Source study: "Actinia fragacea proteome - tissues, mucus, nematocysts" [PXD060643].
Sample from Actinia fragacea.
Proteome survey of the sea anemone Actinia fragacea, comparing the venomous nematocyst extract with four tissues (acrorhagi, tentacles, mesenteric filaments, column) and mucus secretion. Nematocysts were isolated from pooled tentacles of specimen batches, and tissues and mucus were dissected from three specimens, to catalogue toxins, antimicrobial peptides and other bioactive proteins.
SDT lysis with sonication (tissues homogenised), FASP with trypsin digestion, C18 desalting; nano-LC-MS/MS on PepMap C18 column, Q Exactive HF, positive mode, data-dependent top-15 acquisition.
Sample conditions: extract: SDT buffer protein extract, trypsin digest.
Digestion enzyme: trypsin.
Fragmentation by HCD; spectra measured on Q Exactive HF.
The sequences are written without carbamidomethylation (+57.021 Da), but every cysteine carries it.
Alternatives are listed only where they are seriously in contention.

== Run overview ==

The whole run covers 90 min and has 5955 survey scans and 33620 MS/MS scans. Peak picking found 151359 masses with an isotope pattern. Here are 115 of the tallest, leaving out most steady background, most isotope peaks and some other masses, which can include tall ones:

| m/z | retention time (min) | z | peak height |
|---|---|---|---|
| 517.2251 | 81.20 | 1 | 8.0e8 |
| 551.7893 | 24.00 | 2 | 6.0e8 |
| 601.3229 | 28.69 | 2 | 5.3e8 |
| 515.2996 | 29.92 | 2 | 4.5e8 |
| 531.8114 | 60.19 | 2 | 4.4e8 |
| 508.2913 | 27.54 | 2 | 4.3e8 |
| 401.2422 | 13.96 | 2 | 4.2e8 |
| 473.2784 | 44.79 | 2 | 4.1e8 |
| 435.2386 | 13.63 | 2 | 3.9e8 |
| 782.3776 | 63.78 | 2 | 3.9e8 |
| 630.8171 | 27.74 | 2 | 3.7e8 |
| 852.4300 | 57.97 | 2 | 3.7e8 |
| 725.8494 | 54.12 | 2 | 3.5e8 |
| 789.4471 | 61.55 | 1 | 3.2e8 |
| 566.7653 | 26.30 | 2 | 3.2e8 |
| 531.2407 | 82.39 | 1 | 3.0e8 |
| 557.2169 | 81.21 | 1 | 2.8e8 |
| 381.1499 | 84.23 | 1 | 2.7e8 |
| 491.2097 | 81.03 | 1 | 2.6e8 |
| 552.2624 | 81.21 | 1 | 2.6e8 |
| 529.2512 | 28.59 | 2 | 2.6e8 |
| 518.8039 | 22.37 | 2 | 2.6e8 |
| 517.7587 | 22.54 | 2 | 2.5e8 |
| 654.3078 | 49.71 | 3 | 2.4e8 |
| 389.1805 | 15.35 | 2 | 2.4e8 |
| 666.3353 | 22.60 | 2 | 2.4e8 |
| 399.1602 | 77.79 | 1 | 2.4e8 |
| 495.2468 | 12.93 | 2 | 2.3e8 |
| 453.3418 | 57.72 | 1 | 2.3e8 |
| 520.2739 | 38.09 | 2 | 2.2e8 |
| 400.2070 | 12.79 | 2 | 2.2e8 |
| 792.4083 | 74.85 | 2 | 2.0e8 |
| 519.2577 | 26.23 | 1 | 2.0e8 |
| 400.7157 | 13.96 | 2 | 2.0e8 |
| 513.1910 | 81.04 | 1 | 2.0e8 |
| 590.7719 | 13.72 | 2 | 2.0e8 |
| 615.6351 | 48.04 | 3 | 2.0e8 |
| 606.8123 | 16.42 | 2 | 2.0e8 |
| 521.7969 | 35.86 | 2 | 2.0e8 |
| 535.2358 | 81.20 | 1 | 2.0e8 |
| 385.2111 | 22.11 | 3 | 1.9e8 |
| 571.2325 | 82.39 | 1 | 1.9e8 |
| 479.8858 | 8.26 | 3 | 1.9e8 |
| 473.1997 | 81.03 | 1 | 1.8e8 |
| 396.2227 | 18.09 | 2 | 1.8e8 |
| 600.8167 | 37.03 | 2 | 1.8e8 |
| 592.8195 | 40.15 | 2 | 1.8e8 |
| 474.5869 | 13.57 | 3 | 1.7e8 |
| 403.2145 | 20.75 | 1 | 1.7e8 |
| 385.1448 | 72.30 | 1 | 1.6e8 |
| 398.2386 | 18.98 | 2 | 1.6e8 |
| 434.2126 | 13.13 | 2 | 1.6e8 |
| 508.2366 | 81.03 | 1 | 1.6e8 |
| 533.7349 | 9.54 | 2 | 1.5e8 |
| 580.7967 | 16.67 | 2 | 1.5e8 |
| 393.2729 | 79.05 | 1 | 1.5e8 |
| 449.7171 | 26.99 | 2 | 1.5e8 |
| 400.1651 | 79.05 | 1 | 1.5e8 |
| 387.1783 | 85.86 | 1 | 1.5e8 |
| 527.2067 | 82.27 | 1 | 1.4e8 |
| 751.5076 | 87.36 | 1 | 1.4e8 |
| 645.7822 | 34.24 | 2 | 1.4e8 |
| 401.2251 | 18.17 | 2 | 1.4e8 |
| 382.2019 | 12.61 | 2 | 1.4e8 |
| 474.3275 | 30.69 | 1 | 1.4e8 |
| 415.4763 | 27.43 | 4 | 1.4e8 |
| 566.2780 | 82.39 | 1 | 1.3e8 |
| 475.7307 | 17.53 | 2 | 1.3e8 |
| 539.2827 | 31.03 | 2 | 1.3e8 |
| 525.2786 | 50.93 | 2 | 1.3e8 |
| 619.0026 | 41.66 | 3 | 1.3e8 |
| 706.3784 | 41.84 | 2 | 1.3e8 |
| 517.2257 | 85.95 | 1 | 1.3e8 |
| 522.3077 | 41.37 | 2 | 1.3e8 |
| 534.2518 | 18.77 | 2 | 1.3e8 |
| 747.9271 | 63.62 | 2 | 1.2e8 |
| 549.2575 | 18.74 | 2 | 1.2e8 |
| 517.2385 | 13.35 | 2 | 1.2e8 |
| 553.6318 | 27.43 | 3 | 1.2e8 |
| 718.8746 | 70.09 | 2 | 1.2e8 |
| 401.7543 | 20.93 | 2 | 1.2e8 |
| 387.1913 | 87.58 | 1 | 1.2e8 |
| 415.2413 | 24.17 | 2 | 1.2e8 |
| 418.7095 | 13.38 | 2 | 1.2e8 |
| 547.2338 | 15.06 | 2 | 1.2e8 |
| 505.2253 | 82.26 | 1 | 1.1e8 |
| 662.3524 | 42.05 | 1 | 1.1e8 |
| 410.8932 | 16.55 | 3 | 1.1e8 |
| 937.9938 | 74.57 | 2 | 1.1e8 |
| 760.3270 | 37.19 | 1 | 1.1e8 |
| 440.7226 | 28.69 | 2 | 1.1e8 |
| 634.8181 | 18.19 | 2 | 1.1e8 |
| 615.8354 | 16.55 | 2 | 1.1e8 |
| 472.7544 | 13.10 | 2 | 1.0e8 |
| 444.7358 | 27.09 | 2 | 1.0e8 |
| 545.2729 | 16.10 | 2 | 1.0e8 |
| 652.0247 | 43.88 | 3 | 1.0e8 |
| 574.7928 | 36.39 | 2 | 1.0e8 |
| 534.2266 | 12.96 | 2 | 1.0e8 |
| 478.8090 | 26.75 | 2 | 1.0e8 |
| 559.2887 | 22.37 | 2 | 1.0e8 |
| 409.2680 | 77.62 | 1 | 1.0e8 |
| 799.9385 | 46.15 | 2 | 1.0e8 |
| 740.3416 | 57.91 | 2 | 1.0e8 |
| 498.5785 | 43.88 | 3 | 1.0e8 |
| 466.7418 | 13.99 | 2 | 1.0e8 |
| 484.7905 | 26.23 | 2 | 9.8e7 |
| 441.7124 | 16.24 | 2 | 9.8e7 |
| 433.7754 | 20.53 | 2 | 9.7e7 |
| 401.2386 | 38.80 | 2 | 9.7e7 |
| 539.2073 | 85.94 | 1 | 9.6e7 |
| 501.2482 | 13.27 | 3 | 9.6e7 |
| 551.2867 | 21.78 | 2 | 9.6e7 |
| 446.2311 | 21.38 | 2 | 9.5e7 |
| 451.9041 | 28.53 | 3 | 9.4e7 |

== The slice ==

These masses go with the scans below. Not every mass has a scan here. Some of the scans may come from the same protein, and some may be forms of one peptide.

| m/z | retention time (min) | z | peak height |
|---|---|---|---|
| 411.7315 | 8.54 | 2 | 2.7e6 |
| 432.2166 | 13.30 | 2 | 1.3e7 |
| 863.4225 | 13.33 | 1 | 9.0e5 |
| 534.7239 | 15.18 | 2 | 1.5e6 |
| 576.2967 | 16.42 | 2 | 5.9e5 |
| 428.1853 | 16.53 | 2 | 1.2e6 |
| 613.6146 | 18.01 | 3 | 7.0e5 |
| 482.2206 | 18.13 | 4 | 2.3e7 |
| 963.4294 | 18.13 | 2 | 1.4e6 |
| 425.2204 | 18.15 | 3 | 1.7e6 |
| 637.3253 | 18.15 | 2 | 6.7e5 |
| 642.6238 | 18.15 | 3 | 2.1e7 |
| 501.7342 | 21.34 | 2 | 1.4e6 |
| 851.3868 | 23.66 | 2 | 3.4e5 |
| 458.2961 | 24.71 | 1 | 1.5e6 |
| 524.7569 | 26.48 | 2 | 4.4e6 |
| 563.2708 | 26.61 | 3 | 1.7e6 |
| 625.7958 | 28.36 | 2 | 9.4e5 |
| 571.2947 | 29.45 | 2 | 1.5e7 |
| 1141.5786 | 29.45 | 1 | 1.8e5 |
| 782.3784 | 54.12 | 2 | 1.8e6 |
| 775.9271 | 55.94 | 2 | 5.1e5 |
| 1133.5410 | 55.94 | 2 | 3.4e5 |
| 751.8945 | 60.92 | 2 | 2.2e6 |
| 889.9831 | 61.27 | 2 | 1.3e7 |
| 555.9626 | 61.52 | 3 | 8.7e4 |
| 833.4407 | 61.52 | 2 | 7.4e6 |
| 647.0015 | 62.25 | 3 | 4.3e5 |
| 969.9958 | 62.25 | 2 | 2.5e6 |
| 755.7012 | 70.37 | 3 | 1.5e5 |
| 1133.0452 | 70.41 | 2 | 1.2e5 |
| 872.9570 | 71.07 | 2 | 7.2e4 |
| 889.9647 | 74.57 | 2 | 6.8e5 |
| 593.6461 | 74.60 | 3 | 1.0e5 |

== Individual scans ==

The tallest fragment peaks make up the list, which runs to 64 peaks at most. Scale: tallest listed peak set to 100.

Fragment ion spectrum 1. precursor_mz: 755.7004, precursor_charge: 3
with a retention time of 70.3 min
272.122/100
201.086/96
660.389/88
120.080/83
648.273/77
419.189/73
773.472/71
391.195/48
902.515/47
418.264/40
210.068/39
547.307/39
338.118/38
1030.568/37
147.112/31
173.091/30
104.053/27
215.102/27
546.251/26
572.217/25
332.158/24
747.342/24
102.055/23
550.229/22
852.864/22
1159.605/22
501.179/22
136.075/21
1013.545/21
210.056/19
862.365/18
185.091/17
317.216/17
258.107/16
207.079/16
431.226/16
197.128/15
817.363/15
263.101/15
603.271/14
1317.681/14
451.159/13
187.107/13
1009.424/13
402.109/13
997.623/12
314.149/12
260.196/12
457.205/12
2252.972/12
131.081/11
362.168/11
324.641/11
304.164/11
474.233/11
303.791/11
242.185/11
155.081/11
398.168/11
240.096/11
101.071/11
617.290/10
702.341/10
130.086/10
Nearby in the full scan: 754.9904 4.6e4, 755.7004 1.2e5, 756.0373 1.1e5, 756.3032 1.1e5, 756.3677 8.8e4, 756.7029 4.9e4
Candidates:
1) AEAPSFVDMGTEQEILETGIK | confident, 99%
Matched peaks:
101.071  Imm-Q
102.055  Imm-E
104.053  Imm-M
120.080  Imm-F
130.086  y1-17
147.112  y1
173.091  a2
185.091  PS internal
187.107  VD-28 internal
201.086  b2
215.102  VD internal
240.096  EQ-18 internal
242.185  y2-18
258.107  EQ internal
260.196  y2
272.122  b3
314.149  PSF-18 internal
317.216  y3
332.158  PSF internal
362.168  FVD internal
418.264  y4
431.226  PSFV internal
546.251  PSFVD internal
547.307  y5
603.271  b6
660.389  y6
702.341  b7
773.472  y7
817.363  b8
902.515  y8
1013.545  y9-17
1030.568  y9
1159.605  y10
1317.681  y12

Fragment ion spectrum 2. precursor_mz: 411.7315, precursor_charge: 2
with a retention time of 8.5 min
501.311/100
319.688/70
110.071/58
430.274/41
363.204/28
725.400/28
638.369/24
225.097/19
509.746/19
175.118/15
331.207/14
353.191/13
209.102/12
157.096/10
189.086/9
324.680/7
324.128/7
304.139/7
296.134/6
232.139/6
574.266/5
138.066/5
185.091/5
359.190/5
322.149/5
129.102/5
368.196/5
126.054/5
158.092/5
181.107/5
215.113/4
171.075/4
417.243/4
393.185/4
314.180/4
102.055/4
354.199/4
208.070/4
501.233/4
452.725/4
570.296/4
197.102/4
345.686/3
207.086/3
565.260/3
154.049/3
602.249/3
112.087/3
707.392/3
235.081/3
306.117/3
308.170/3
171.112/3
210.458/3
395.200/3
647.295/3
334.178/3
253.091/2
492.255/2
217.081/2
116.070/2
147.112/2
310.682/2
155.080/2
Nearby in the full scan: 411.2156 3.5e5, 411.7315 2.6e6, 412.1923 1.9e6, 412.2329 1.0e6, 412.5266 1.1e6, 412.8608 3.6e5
Candidates:
1) PSHAVVGR | confident, 99%
Matched peaks:
110.071  Imm-H
112.087  Imm-R-17
157.096  a2
158.092  y1-17
171.112  AV internal
175.118  y1
181.107  HA-28 internal
185.091  b2
197.102  SH-28 internal
207.086  SH-18 internal
209.102  HA internal
215.113  y2-17
225.097  SH internal
232.139  y2
296.134  SHA internal
304.139  b3-18
308.170  HAV internal
314.180  y3-17
319.688  y6^2
322.149  b3
331.207  y3
354.199  y7-18^2
363.204  y7^2
393.185  b4
395.200  SHAV internal
430.274  y4
492.255  b5
501.311  y5
638.369  y6
707.392  y7-18
725.400  y7

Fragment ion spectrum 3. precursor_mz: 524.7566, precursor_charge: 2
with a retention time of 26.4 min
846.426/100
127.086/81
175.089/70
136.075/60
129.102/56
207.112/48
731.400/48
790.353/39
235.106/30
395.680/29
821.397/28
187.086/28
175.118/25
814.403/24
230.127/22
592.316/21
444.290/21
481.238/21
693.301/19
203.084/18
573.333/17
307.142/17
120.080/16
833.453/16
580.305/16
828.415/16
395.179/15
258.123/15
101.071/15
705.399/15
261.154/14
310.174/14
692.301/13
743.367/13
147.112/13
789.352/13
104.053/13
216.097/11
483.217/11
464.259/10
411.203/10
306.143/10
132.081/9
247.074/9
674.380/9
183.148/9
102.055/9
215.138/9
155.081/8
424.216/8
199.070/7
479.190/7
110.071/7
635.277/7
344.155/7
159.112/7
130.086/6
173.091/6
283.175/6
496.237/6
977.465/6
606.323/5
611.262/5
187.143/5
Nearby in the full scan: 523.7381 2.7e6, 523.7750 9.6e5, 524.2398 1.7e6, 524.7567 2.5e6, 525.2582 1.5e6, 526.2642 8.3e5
Candidates:
1) AMDGTEGLVR | confident, 99%
Matched peaks:
102.055  Imm-E
104.053  Imm-M
175.089  a2
175.118  y1
203.084  b2
444.290  y4
573.333  y5
674.380  y6
731.400  y7
828.415  y8-18
846.426  y8
977.465  y9

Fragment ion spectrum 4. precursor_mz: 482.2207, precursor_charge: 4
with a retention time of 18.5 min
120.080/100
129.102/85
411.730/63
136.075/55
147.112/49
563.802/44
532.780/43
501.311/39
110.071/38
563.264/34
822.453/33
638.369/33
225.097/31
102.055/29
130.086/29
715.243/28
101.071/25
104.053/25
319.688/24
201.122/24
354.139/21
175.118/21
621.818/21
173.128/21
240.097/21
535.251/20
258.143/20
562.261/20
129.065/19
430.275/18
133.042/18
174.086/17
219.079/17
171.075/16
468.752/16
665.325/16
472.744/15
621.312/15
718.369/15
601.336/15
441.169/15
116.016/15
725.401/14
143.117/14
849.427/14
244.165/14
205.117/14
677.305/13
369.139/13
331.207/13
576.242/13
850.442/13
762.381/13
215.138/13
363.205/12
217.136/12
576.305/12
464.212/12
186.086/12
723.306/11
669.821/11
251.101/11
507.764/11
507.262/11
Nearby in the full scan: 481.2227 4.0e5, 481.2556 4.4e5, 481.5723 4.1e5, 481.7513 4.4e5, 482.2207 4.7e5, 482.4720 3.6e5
Against scan 2, the neutral mass is about 1103.41 Da heavier. Shared peaks include that scan's y1, y3, y4, y5, y6, y6^2, y7 and y7^2.
Candidates:
1) SHESCNFGANPSHAVVGR | confident, 99%
Matched peaks:
102.055  Imm-E
110.071  Imm-H
120.080  Imm-F
133.042  Imm-C(cam)
175.118  y1
225.097  b2
319.688  y6^2
331.207  y3
354.139  b3
363.205  y7^2
411.730  y8^2
430.275  y4
441.169  b4
468.752  y9^2
501.311  y5
532.780  y11^2
638.369  y6
715.243  b6
725.401  y7
822.453  y8

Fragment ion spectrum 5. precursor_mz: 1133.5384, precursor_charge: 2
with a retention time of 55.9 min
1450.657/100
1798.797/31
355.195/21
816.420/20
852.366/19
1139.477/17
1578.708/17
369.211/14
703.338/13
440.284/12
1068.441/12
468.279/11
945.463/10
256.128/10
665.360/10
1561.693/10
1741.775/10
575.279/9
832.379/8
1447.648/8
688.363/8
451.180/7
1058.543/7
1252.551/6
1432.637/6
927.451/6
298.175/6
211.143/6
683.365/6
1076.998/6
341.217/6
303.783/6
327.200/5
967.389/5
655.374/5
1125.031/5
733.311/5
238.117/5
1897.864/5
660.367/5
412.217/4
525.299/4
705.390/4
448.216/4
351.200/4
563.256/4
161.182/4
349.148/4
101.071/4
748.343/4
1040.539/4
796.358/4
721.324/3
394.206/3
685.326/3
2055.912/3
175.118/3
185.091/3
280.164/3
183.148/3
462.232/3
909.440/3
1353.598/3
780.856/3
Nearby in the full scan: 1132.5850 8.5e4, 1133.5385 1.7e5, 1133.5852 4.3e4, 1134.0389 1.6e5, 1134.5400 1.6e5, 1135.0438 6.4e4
Candidates:
1) IPSAVGYQPTLATDMGTMQER | confident, 99%
Matched peaks:
101.071  Imm-Q
175.118  y1
183.148  a2
185.091  PS internal
211.143  b2
238.117  PSA-18 internal
256.128  PSA internal
280.164  b3-18
298.175  b3
341.217  a4
349.148  GYQ internal
351.200  b4-18
355.195  PSAV internal
369.211  b4
412.217  PSAVG internal
440.284  a5
448.216  VGYQ internal
468.279  b5
525.299  b6
563.256  y4
575.279  PSAVGY internal
660.367  a7
688.363  b7
721.324  y6
780.856  y14-18^2
816.420  b8
852.366  y7
967.389  y8
1068.441  y9
1076.998  y20^2
1125.031  p-17^2
1139.477  y10
1252.551  y11
1353.598  y12
1432.637  y13-18
1450.657  y13
1561.693  y14-17
1578.708  y14
1741.775  y15
1798.797  y16
1897.864  y17

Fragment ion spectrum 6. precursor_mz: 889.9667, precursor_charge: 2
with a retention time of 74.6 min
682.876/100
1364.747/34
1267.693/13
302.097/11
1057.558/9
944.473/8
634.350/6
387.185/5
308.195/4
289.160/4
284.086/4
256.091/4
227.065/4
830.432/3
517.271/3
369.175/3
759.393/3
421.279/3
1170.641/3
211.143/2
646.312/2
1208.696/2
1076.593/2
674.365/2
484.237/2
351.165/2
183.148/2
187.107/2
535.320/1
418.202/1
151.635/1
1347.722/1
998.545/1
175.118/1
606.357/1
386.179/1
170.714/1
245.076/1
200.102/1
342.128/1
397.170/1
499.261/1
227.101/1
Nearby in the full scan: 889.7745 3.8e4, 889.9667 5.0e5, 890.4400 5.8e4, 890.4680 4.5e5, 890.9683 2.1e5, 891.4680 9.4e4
Candidates:
1) EDGLPPILNALEVENR | confident, 99%
Matched peaks:
175.118  y1
183.148  LP-28 internal
211.143  LP internal
227.065  b2-18
245.076  b2
284.086  b3-18
289.160  y2
302.097  b3
308.195  LPP internal
397.170  b4-18
418.202  y3
421.279  LPPI internal
499.261  y4-18
517.271  y4
535.320  PPILN internal
606.357  PPILNA internal
634.350  y11^2
646.312  y5
674.365  y12-17^2
682.876  y12^2
759.393  y6
830.432  y7
944.473  y8
1057.558  y9
1170.641  y10
1267.693  y11
1347.722  y12-17
1364.747  y12

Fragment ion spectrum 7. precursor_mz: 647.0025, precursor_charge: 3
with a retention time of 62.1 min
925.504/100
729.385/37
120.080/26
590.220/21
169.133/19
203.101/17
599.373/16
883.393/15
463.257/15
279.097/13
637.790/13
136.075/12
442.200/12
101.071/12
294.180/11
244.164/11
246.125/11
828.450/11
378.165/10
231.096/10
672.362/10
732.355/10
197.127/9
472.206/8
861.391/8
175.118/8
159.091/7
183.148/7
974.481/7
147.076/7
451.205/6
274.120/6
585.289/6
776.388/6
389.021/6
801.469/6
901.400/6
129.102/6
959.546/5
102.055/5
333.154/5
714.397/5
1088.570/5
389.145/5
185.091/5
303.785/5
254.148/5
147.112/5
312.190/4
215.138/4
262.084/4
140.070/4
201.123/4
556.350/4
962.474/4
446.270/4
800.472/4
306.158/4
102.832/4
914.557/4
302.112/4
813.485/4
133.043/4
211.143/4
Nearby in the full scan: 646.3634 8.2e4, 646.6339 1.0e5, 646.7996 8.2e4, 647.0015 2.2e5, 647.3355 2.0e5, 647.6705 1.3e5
Candidates:
1) CIDSGGPITIPVGPETLGR | confident, 99%
Matched peaks:
102.055  Imm-E
133.043  a1
175.118  y1
246.125  a2
254.148  PVG internal
274.120  b2
294.180  PIT-18 internal
312.190  PIT internal
389.145  b3
446.270  y4
463.257  y9^2
590.220  b6
672.362  y6
729.385  y7
828.450  y8
883.393  b9-18
901.400  b9
925.504  y9

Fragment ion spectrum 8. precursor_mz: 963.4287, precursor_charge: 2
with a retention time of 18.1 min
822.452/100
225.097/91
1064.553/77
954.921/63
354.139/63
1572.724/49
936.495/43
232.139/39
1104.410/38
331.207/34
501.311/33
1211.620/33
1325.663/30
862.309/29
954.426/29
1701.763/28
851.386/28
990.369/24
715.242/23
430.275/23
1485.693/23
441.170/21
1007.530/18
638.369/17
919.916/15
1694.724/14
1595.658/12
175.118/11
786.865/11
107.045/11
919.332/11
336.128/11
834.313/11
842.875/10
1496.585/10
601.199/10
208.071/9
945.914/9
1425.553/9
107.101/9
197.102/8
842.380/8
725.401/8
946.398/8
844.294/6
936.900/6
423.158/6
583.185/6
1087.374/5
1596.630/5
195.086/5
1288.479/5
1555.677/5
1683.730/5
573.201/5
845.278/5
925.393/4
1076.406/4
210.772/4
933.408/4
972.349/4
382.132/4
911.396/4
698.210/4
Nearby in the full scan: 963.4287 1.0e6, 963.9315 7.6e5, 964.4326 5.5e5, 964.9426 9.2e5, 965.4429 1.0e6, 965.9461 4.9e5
Same neutral mass as scan 4, at another charge and at about the same time. Shared peaks include scan 4's b6, y1, y3, y4, y5, y6, y7 and y8.
Candidates:
1) SHESCNFGANPSHAVVGR | confident, 99%
Matched peaks:
175.118  y1
197.102  a2
225.097  b2
232.139  y2
331.207  y3
336.128  b3-18
354.139  b3
423.158  b4-18
430.275  y4
441.170  b4
501.311  y5
573.201  a5
583.185  b5-18
601.199  b5
638.369  y6
698.210  b6-17
715.242  b6
725.401  y7
786.865  y15^2
822.452  y8
834.313  a7
842.380  y16-18^2
842.875  y16-17^2
844.294  b7-18
845.278  b7-17
851.386  y16^2
862.309  b7
911.396  y17-17^2
919.332  b8
919.916  y17^2
936.495  y9
954.426  p-18^2
954.921  p-17^2
972.349  b9-18
990.369  b9
1007.530  y10
1064.553  y11
1087.374  b10-17
1104.410  b10
1211.620  y12
1325.663  y13
1425.553  b13
1485.693  y14
1496.585  b14
1572.724  y15
1595.658  b15
1694.724  b16
1701.763  y16

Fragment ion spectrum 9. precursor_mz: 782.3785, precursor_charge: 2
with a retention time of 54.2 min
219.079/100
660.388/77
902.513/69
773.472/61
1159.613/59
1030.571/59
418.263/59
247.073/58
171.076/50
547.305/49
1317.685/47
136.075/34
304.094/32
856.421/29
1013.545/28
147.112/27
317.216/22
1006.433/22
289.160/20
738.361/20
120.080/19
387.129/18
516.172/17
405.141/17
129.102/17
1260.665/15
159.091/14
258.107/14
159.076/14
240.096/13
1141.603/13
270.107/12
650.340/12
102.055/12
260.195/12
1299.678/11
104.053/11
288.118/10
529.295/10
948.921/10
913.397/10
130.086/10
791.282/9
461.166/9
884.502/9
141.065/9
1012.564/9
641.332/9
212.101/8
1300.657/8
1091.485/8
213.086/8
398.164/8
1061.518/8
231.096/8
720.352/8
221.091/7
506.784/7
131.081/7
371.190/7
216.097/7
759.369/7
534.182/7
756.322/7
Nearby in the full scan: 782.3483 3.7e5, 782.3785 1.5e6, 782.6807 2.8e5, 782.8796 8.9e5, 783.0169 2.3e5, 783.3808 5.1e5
Against scan 1, the neutral mass is about 701.34 Da lighter. The peaks in common include scan 1's y4, y5, y6, y7, y8, y9, y10 and y12.
Candidates:
1) DMGTEQEILETGIK | confident, 99%
Matched peaks:
102.055  Imm-E
104.053  Imm-M
129.102  y1-18
130.086  y1-17
131.081  GT-28 internal
141.065  GT-18 internal
147.112  y1
159.076  GT internal
213.086  TE-18 internal
219.079  a2
231.096  TE internal
240.096  EQ-18 internal
247.073  b2
258.107  EQ internal
260.195  y2
270.107  GTE-18 internal
288.118  GTE internal
304.094  b3
317.216  y3
371.190  QEI internal
387.129  b4-18
405.141  b4
418.263  y4
506.784  y9-18^2
516.172  b5-18
529.295  y5-18
534.182  b5
547.305  y5
650.340  y12-18^2
660.388  y6
773.472  y7
791.282  b7
884.502  y8-18
902.513  y8
1012.564  y9-18
1013.545  y9-17
1030.571  y9
1141.603  y10-18
1159.613  y10
1260.665  y11
1299.678  y12-18
1300.657  y12-17
1317.685  y12

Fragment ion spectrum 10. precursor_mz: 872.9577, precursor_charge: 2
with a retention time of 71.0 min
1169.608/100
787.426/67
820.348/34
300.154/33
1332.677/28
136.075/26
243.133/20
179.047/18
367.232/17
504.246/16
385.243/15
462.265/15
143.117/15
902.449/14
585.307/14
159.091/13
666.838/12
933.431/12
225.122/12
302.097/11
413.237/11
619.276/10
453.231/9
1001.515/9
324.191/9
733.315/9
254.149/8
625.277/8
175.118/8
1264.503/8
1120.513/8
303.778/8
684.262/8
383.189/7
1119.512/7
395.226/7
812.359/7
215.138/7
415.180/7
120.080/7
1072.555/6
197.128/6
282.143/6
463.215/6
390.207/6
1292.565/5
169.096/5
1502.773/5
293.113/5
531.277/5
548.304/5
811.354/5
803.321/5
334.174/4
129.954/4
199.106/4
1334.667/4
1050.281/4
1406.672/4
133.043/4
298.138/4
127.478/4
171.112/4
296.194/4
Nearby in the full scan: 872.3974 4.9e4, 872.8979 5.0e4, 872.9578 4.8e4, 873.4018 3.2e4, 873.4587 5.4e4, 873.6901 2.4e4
Candidates:
1) ELGIYPAVDPLDSISR | confident, 99%
Matched peaks:
136.075  Imm-Y
143.117  LG-28 internal
169.096  PA internal
171.112  LG internal
175.118  y1
215.138  a2
225.122  b2-18
243.133  b2
282.143  b3-18
300.154  b3
334.174  GIY internal
383.189  PAVD internal
385.243  a4
395.226  b4-18
413.237  b4
462.265  y4
585.307  y11^2
666.838  y12^2
787.426  y7
902.449  y8
1001.515  y9
1072.555  y10
1169.608  y11
1332.677  y12
1502.773  y14

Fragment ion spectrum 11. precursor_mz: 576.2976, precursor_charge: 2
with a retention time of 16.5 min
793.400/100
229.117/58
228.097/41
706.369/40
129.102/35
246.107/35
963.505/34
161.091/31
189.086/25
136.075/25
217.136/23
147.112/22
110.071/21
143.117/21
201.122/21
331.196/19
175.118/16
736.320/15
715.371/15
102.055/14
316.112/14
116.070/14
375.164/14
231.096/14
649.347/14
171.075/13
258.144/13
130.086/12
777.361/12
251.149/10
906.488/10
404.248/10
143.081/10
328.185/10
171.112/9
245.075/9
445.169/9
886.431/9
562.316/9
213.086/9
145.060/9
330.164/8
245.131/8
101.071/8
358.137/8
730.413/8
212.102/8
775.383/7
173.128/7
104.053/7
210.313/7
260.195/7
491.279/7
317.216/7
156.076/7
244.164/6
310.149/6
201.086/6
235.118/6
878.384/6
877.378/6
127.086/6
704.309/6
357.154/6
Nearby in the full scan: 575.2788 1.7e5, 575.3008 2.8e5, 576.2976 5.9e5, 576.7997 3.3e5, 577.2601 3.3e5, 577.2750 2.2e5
Candidates:
1) TSGLSGSASSGLK | confident, 99%
Matched peaks:
129.102  y1-18
130.086  y1-17
143.117  GL-28 internal
145.060  SG internal
147.112  y1
161.091  a2
171.075  b2-18
171.112  GL internal
173.128  LS-28 internal
189.086  b2
201.122  LS internal
228.097  b3-18
246.107  b3
258.144  SGL internal
260.195  y2
317.216  y3
404.248  y4
491.279  y5
562.316  y6
649.347  y7
706.369  y8
775.383  y9-18
793.400  y9
906.488  y10
963.505  y11

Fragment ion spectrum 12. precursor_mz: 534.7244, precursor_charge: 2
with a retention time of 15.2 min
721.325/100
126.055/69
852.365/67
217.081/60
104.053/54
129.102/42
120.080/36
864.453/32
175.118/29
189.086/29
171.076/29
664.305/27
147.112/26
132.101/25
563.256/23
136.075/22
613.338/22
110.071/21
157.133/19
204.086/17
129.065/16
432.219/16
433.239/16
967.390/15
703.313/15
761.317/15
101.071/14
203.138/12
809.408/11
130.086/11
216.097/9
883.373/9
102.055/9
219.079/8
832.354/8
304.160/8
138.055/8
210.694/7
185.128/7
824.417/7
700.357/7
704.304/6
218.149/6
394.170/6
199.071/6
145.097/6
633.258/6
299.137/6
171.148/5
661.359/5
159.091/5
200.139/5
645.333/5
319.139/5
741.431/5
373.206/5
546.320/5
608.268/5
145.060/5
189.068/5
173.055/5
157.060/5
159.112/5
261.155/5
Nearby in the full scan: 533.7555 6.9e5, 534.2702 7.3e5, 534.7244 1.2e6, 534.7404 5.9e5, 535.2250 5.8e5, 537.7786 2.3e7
Relative to scan 5, the neutral mass is about 1197.63 Da lighter. The peaks in common include scan 5's y1, y4, y6, y7 and y8.
Candidates:
1) TDMGTMQER | confident, 99%
Matched peaks:
101.071  Imm-Q
102.055  Imm-E
104.053  Imm-M
175.118  y1
189.068  MG internal
189.086  a2
199.071  b2-18
217.081  b2
304.160  y2
432.219  y3
563.256  y4
664.305  y5
703.313  y6-18
704.304  y6-17
721.325  y6
852.365  y7
967.390  y8

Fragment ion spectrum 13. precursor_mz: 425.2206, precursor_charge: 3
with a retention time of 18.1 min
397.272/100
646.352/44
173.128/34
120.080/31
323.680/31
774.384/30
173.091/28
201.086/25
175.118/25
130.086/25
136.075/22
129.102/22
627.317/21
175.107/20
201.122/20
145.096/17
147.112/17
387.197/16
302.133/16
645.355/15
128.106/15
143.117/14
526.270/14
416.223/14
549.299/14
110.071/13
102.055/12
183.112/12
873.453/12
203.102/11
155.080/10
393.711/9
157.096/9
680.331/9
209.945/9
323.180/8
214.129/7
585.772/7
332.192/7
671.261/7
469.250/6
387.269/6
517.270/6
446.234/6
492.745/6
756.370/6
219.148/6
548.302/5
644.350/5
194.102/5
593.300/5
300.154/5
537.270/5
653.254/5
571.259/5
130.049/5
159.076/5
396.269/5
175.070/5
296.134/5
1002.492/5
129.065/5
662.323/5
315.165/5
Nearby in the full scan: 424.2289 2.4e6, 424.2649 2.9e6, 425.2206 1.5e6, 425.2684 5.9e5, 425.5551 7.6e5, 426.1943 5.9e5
Candidates:
1) VTAEVFTGHQGK | confident, 99%
Matched peaks:
102.055  Imm-E
110.071  Imm-H
120.080  Imm-F
129.102  y1-18
130.086  y1-17
147.112  y1
173.128  a2
183.112  b2-18
201.122  b2
296.134  TGH internal
300.154  AEV internal
302.133  TAE internal
315.165  y3-17
332.192  y3
469.250  y4
492.745  y9-18^2
526.270  y5
537.270  y10^2
627.317  y6
756.370  y7-18
774.384  y7
873.453  y8
1002.492  y9

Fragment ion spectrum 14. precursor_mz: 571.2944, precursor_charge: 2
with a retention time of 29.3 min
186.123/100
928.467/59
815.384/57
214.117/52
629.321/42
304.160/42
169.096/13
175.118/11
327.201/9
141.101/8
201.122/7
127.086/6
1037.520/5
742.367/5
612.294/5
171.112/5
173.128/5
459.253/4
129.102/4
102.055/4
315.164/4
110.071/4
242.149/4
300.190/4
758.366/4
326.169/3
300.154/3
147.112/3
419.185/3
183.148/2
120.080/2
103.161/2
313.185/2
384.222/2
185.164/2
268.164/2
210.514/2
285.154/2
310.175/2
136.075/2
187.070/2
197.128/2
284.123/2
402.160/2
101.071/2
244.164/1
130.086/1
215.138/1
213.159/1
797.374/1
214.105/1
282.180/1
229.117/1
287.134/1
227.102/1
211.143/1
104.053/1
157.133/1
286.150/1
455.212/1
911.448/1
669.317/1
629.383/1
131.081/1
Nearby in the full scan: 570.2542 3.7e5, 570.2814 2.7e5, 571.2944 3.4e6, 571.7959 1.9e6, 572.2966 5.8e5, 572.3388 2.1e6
Candidates:
1) NVIGEPIDER | confident, 99%
Matched peaks:
102.055  Imm-E
171.112  IG internal
175.118  y1
183.148  PI-28 internal
185.164  VI-28 internal
186.123  a2
187.070  GE internal
201.122  ID-28 internal
211.143  PI internal
213.159  VI internal
214.117  b2
227.102  EP internal
229.117  ID internal
284.123  GEP internal
286.150  y2-18
287.134  y2-17
300.154  IGE internal
304.160  y2
310.175  b3-17
315.164  y5^2
326.169  PID internal
327.201  b3
384.222  b4
402.160  y3-17
419.185  y3
455.212  EPID internal
612.294  y5-17
629.321  y5
758.366  y6
797.374  y7-18
815.384  y7
911.448  y8-17
928.467  y8

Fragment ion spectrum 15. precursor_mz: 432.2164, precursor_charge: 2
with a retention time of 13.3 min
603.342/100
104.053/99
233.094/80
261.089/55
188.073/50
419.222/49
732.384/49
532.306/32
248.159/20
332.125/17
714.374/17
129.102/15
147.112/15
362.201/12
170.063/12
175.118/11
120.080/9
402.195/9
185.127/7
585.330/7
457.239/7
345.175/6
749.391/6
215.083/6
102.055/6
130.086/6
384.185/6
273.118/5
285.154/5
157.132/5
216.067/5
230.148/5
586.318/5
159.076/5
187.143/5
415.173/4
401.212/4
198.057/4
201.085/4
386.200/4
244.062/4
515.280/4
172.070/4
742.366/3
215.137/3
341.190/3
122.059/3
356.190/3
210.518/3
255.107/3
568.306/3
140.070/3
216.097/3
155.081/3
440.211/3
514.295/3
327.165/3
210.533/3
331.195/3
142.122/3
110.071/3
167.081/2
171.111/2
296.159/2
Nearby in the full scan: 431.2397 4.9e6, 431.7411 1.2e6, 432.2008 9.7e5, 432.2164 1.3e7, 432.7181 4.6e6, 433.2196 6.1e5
Candidates:
1) MEALGNTK | confident, 99%
Matched peaks:
102.055  Imm-E
104.053  Imm-M
129.102  y1-18
130.086  y1-17
147.112  y1
157.132  AL-28 internal
171.111  LG internal
172.070  GN internal
185.127  AL internal
201.085  EA internal
216.097  NT internal
230.148  y2-18
233.094  a2
248.159  y2
255.107  GNT-18 internal
261.089  b2
273.118  GNT internal
285.154  LGN internal
332.125  b3
345.175  y3-17
356.190  ALGN internal
362.201  y3
386.200  LGNT internal
401.212  y4-18
402.195  y4-17
419.222  y4
514.295  y5-18
515.280  y5-17
532.306  y5
585.330  y6-18
586.318  y6-17
603.342  y6
714.374  y7-18
732.384  y7

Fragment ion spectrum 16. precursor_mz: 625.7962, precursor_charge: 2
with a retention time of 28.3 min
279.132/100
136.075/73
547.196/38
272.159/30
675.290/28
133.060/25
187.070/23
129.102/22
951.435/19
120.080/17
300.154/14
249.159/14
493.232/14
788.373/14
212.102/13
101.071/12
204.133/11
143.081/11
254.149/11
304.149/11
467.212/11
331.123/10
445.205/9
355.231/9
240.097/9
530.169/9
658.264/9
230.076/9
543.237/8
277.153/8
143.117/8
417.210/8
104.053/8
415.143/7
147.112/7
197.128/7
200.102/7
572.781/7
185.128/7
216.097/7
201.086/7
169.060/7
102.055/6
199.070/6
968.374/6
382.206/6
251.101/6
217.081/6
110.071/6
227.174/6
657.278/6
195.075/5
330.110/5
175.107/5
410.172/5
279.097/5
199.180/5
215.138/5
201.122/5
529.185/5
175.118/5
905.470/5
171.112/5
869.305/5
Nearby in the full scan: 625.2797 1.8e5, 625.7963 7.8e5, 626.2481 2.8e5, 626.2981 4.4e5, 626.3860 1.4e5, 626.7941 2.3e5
Candidates:
1) EGIYIKPDSDN | confident, 99%
Matched peaks:
102.055  a1
133.060  y1
136.075  Imm-Y
143.117  GI-28 internal
169.060  b2-18
171.112  GI internal
187.070  b2
230.076  y2-18
249.159  IY-28 internal
272.159  a3
277.153  IY internal
300.154  b3
415.143  PDSD internal
445.205  b4-18
467.212  y8-18^2
529.185  y5-18
530.169  y5-17
547.196  y5
657.278  y6-18
658.264  y6-17
675.290  y6
788.373  y7
951.435  y8

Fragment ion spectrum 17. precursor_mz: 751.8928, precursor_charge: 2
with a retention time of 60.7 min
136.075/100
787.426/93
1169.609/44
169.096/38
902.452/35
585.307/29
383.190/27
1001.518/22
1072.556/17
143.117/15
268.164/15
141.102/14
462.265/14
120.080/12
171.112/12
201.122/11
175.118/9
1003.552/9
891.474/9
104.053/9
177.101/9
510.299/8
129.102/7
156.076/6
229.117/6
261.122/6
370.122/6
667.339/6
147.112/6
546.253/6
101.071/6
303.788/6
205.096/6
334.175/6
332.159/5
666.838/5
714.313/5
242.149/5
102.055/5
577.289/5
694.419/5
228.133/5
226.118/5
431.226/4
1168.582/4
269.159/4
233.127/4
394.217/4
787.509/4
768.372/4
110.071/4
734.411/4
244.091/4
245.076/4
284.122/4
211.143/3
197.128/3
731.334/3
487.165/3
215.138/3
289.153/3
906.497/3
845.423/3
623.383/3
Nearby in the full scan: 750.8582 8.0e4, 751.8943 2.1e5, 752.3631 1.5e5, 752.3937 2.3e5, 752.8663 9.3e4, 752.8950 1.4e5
Relative to scan 10, the neutral mass is about 242.13 Da lighter. Shared peaks include that scan's y4, y7, y8, y9, y10, y11, y11^2 and y12^2. Moved by the same mass: that scan's b4 to 171.112 (b2 here).
Candidates:
1) GIYPAVDPLDSISR | confident, 99%
Matched peaks:
136.075  Imm-Y
141.102  PA-28 internal
143.117  a2
169.096  PA internal
171.112  b2
175.118  y1
201.122  SI internal
211.143  PL internal
229.117  LD internal
233.127  YP-28 internal
261.122  YP internal
268.164  PAV internal
332.159  YPA internal
334.175  b3
383.190  PAVD internal
394.217  y7^2
431.226  b4
462.265  y4
577.289  y5
585.307  y11^2
666.838  y12^2
667.339  y12^2 M+1
787.426  y7
902.452  y8
1001.518  y9
1072.556  y10
1169.609  y11

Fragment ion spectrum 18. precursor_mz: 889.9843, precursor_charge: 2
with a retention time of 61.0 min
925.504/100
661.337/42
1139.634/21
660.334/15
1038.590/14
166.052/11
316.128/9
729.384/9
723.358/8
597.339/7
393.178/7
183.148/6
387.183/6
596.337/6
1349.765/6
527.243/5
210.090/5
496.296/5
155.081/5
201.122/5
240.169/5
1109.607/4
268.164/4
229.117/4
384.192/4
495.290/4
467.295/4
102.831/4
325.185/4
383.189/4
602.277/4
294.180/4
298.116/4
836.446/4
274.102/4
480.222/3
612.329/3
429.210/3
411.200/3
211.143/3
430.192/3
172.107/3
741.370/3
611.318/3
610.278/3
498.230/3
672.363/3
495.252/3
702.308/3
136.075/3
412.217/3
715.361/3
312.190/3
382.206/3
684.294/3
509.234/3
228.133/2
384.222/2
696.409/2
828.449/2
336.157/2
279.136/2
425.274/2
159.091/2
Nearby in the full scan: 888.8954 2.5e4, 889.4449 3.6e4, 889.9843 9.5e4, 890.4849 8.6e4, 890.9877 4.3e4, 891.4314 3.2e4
Compared with scan 7, this peptide measures about 160.03 Da lighter. Shared peaks include scan 7's y6, y7, y8 and y9. Shifted by that mass: that scan's b3 to 229.117 (b2 here), b6 to 430.192 (b5 here), b9 to 741.370 (b8 here).
Candidates:
1) IDSGGPITIPVGPETLGR | confident, 99%
Matched peaks:
155.081  GP internal
183.148  PI-28 internal
201.122  a2
211.143  PI internal
229.117  b2
268.164  GPI internal
294.180  PIT-18 internal
312.190  PIT internal
325.185  GGPI internal
383.189  VGPE internal
425.274  PITI internal
430.192  b5
509.234  b6-18
527.243  b6
672.363  y6
723.358  b8-18
729.384  y7
741.370  b8
828.449  y8
836.446  b9-18
925.504  y9
1038.590  y10
1139.634  y11
1349.765  y13

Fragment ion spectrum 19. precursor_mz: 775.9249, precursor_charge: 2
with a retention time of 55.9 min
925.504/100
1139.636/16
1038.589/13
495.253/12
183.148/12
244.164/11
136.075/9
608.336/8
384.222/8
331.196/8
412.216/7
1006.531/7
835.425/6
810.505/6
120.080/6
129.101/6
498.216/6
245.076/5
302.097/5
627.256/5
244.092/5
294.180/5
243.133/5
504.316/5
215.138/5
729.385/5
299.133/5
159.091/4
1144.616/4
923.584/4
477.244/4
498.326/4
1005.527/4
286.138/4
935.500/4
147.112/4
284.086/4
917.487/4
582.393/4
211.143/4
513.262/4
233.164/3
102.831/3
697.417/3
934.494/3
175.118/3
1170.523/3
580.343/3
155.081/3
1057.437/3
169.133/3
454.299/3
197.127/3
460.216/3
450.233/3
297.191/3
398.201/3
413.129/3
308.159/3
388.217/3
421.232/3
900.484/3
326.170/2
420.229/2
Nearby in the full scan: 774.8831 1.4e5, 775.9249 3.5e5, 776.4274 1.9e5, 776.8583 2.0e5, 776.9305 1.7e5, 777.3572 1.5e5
Compared with scan 18, this peptide measures about 228.12 Da lighter. Recurring here: that scan's y7, y9, y10 and y11. Shifted by that mass: that scan's b8 to 513.262 (b6 here).
Candidates:
1) SGGPITIPVGPETLGR | fairly confident, 90%
Matched peaks:
155.081  GP internal
169.133  PV-28 internal
175.118  y1
183.148  PI-28 internal
197.127  PV internal
211.143  PI internal
215.138  IT internal
299.133  b4
384.222  a5
412.216  b5
495.253  b6-18
513.262  b6
608.336  b7-18
729.385  y7
925.504  y9
1038.589  y10
1139.636  y11

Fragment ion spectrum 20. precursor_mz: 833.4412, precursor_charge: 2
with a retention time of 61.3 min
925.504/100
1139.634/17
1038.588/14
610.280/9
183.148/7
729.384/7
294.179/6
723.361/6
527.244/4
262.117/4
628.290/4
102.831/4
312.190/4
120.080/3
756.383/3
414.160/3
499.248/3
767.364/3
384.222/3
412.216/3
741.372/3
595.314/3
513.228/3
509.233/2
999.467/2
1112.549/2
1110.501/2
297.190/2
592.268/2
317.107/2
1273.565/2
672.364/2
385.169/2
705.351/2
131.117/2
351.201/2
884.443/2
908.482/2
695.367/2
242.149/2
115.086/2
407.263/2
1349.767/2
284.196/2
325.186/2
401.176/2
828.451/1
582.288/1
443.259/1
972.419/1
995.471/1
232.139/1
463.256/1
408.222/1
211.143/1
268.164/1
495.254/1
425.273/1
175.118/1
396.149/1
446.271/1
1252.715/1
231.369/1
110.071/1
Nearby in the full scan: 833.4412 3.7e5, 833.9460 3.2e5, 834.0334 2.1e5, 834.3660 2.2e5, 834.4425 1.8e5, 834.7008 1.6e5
Relative to scan 18, the neutral mass is about 113.09 Da lighter. Shared peaks include that scan's y6, y7, y8, y9, y10, y11 and y13. Moved by the same mass: that scan's b5 to 317.107 (b4 here), b6 to 414.160 (b5 here), b8 to 628.290 (b7 here).
Candidates:
1) DSGGPITIPVGPETLGR | confident, 99%
Matched peaks:
175.118  y1
183.148  PI-28 internal
211.143  PI internal
232.139  y2
268.164  GPI internal
294.179  PIT-18 internal
312.190  PIT internal
317.107  b4
325.186  GGPI internal
351.201  PVGP internal
385.169  GPET internal
396.149  b5-18
414.160  b5
425.273  PITI internal
446.271  y4
463.256  y9^2
499.248  a6
509.233  b6-18
527.244  b6
610.280  b7-18
628.290  b7
672.364  y6
723.361  b8-18
729.384  y7
741.372  b8
828.451  y8
908.482  y9-17
925.504  y9
1038.588  y10
1139.634  y11
1252.715  y12
1349.767  y13

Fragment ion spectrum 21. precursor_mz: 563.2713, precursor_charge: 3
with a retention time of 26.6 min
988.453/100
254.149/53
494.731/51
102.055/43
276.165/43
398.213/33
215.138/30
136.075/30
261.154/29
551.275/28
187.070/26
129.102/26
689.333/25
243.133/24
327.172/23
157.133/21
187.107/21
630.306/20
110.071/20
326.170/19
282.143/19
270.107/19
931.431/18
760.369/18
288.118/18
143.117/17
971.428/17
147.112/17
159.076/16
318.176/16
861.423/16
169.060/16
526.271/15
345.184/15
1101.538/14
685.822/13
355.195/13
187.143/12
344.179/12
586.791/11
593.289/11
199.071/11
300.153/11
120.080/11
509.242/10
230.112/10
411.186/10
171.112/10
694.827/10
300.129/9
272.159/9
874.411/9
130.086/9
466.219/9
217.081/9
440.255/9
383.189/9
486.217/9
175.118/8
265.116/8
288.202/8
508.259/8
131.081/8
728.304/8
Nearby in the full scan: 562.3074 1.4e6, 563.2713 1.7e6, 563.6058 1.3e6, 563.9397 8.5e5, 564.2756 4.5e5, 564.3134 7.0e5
Candidates:
1) EGIESAIGGNAYQHNK | confident, 99%
Matched peaks:
102.055  a1
110.071  Imm-H
129.102  y1-18
130.086  y1-17
131.081  y2^2
136.075  Imm-Y
143.117  GI-28 internal
147.112  y1
159.076  a2
169.060  b2-18
171.112  GI internal
187.070  b2
199.071  ES-18 internal
215.138  IE-28 internal
217.081  ES internal
243.133  IE internal
261.154  y2
270.107  ESA-18 internal
272.159  a3
282.143  b3-18
288.118  ESA internal
300.129  GGNA internal
300.153  b3
398.213  y3
411.186  b4-18
466.219  y8^2
486.217  y9-17^2
494.731  y9^2
508.259  y4-18
509.242  y4-17
526.271  y4
551.275  y10^2
586.791  y11^2
630.306  y12^2
685.822  y13-18^2
689.333  y5
694.827  y13^2
760.369  y6
874.411  y7
931.431  y8
971.428  y9-17
988.453  y9
1101.538  y10

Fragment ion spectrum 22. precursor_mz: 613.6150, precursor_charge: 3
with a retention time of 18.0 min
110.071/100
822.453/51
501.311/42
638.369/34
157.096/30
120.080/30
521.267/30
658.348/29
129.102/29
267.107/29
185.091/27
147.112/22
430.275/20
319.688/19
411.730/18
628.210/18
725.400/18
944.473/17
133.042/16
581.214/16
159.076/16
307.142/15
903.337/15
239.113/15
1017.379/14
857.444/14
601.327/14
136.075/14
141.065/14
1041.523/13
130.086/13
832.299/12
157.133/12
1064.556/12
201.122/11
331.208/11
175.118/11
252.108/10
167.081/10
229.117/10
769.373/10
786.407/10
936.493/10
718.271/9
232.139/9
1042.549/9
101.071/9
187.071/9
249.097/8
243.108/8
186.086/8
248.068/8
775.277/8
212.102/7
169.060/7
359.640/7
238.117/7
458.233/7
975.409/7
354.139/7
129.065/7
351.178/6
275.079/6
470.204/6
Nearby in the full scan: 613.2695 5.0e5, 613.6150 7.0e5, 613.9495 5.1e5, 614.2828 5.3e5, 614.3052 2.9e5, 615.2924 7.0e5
Against scan 8, this peptide measures about 87.02 Da lighter. Recurring here: that scan's y3, y4, y5, y6, y7, y8, y9 and y11. Moved by the same mass: scan 8's b6 to 628.210 (b5 here), b7 to 775.277 (b6 here), b8 to 832.299 (b7 here), b9 to 903.337 (b8 here), b10 to 1017.379 (b9 here).
Candidates:
1) HESCNFGANPSHAVVGR | confident, 99%
Matched peaks:
101.071  GA-28 internal
110.071  Imm-H
120.080  Imm-F
129.065  GA internal
129.102  VG-28 internal
133.042  Imm-C(cam)
157.096  VG internal
167.081  PS-18 internal
175.118  y1
185.091  PS internal
186.086  AN internal
212.102  NP internal
232.139  y2
239.113  a2
243.108  GAN internal
248.068  SC internal
249.097  b2-18
267.107  b2
275.079  CN internal
319.688  y6^2
331.208  y3
354.139  b3
411.730  y8^2
430.275  y4
501.311  y5
628.210  b5
638.369  y6
725.400  y7
775.277  b6
822.453  y8
832.299  b7
903.337  b8
936.493  y9
1017.379  b9
1064.556  y11

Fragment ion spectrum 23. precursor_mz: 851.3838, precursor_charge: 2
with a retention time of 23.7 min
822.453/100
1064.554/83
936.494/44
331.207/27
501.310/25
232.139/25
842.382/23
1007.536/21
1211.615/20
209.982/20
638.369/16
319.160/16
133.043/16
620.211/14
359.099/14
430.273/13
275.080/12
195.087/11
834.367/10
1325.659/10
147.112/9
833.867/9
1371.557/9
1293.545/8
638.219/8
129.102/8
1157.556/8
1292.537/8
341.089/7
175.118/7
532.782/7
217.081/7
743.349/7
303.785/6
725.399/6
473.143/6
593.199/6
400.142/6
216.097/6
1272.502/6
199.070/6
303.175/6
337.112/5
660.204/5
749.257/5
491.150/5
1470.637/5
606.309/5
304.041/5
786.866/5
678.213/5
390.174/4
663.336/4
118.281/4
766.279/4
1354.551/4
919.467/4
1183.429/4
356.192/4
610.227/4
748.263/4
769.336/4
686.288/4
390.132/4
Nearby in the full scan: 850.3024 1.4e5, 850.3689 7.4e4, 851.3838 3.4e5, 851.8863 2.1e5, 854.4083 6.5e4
Against scan 22, the neutral mass is about 137.07 Da lighter. Recurring here: scan 22's y3, y4, y5, y6, y7, y8, y9 and y11. Shifted by that mass: scan 22's b5 to 491.150 (b4 here), b6 to 638.219 (b5 here), b8 to 766.279 (b7 here).
Candidates:
1) ESCNFGANPSHAVVGR | fairly confident, 90%
Matched peaks:
133.043  Imm-C(cam)
175.118  y1
199.070  b2-18
217.081  b2
232.139  y2
275.080  CN internal
331.207  y3
359.099  b3-18
390.174  NFGA internal
430.273  y4
473.143  b4-18
491.150  b4
501.310  y5
532.782  y11^2
606.309  y12^2
610.227  a5
620.211  b5-18
638.219  b5
638.369  y6
663.336  y13^2
678.213  b6-17
686.288  b13^2
725.399  y7
743.349  y14^2
748.263  b7-18
749.257  b7-17
766.279  b7
786.866  y15^2
822.453  y8
842.382  p-18^2
919.467  y9-17
936.494  y9
1007.536  y10
1064.554  y11
1211.615  y12
1272.502  b12
1325.659  y13
1354.551  b13-17
1371.557  b13
1470.637  b14

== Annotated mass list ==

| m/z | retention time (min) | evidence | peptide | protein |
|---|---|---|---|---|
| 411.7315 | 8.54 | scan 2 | PSHAVVGR | Melanotransferrin-like (A0A6P8HPN3) |
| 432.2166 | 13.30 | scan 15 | MEALGNTK | Melanotransferrin-like (A0A6P8HPN3) |
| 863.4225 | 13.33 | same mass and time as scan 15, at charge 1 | MEALGNTK | Melanotransferrin-like (A0A6P8HPN3) |
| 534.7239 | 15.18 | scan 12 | TDMGTMQER | ATP synthase subunit beta (A0A6P8IV21) |
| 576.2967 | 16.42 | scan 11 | TSGLSGSASSGLK | Nucleolar protein 4-like isoform X1 (A0A6P8HGE1) |
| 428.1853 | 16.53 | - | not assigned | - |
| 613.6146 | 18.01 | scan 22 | HESCNFGANPSHAVVGR | Melanotransferrin-like (A0A6P8HPN3) |
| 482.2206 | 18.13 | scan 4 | SHESCNFGANPSHAVVGR | Melanotransferrin-like (A0A6P8HPN3) |
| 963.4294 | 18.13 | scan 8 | SHESCNFGANPSHAVVGR | Melanotransferrin-like (A0A6P8HPN3) |
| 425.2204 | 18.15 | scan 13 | VTAEVFTGHQGK | ATP synthase subunit beta (A0A6P8IV21) |
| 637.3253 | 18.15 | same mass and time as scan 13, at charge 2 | VTAEVFTGHQGK | ATP synthase subunit beta (A0A6P8IV21) |
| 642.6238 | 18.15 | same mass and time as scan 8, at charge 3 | SHESCNFGANPSHAVVGR | Melanotransferrin-like (A0A6P8HPN3) |
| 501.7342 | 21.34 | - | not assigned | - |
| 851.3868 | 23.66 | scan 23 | ESCNFGANPSHAVVGR | Melanotransferrin-like (A0A6P8HPN3) |
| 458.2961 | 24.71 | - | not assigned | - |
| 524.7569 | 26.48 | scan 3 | AMDGTEGLVR | ATP synthase subunit beta (A0A6P8IV21) |
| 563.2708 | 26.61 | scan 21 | EGIESAIGGNAYQHNK | Dynein light chain Tctex-type 1 (A0A6P8HRM8) |
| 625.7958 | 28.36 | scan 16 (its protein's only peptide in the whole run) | EGIYIKPDSDN | Stromal cell-derived factor 2-like (A0A6P8HRW2) (rests on one peptide) |
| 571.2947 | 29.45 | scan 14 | NVIGEPIDER | ATP synthase subunit beta (A0A6P8IV21) |
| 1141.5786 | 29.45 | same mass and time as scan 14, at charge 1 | NVIGEPIDER | ATP synthase subunit beta (A0A6P8IV21) |
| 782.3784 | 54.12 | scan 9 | DMGTEQEILETGIK | ATP synthase subunit beta (A0A6P8IV21) |
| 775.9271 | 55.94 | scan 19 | SGGPITIPVGPETLGR | ATP synthase subunit beta (A0A6P8IV21) |
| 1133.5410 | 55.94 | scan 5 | IPSAVGYQPTLATDMGTMQER | ATP synthase subunit beta (A0A6P8IV21) |
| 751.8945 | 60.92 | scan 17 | GIYPAVDPLDSISR | ATP synthase subunit beta (A0A6P8IV21) |
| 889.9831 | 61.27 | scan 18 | IDSGGPITIPVGPETLGR | ATP synthase subunit beta (A0A6P8IV21) |
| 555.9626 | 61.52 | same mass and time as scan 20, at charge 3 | DSGGPITIPVGPETLGR | ATP synthase subunit beta (A0A6P8IV21) |
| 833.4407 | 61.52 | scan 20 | DSGGPITIPVGPETLGR | ATP synthase subunit beta (A0A6P8IV21) |
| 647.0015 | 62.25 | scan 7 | CIDSGGPITIPVGPETLGR | ATP synthase subunit beta (A0A6P8IV21) |
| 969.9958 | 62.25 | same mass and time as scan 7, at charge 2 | CIDSGGPITIPVGPETLGR | ATP synthase subunit beta (A0A6P8IV21) |
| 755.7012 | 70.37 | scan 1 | AEAPSFVDMGTEQEILETGIK | ATP synthase subunit beta (A0A6P8IV21) |
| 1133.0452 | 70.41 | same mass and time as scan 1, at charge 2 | AEAPSFVDMGTEQEILETGIK | ATP synthase subunit beta (A0A6P8IV21) |
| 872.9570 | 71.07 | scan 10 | ELGIYPAVDPLDSISR | ATP synthase subunit beta (A0A6P8IV21) |
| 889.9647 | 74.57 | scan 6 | EDGLPPILNALEVENR | ATP synthase subunit beta (A0A6P8IV21) |
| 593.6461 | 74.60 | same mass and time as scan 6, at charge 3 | EDGLPPILNALEVENR | ATP synthase subunit beta (A0A6P8IV21) |

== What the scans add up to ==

- Scans 1, 3, 5, 6, 7, 9, 10, 12, 13, 14, 17, 18, 19 and 20: 14 peptides of ATP synthase subunit beta (LOC116305101, A0A6P8IV21, Actinia tenebrosa). These scans cover residues 104-119, 140-149, 153-171, 174-183, 196-216, 353-373, 419-434 and 497-508 of its 556 residues.
- Scans 2, 4, 8, 15, 22 and 23: 5 peptides of Melanotransferrin-like (LOC116294813, A0A6P8HPN3, Actinia tenebrosa). These scans cover residues 49-66 and 139-146 of its 174 residues.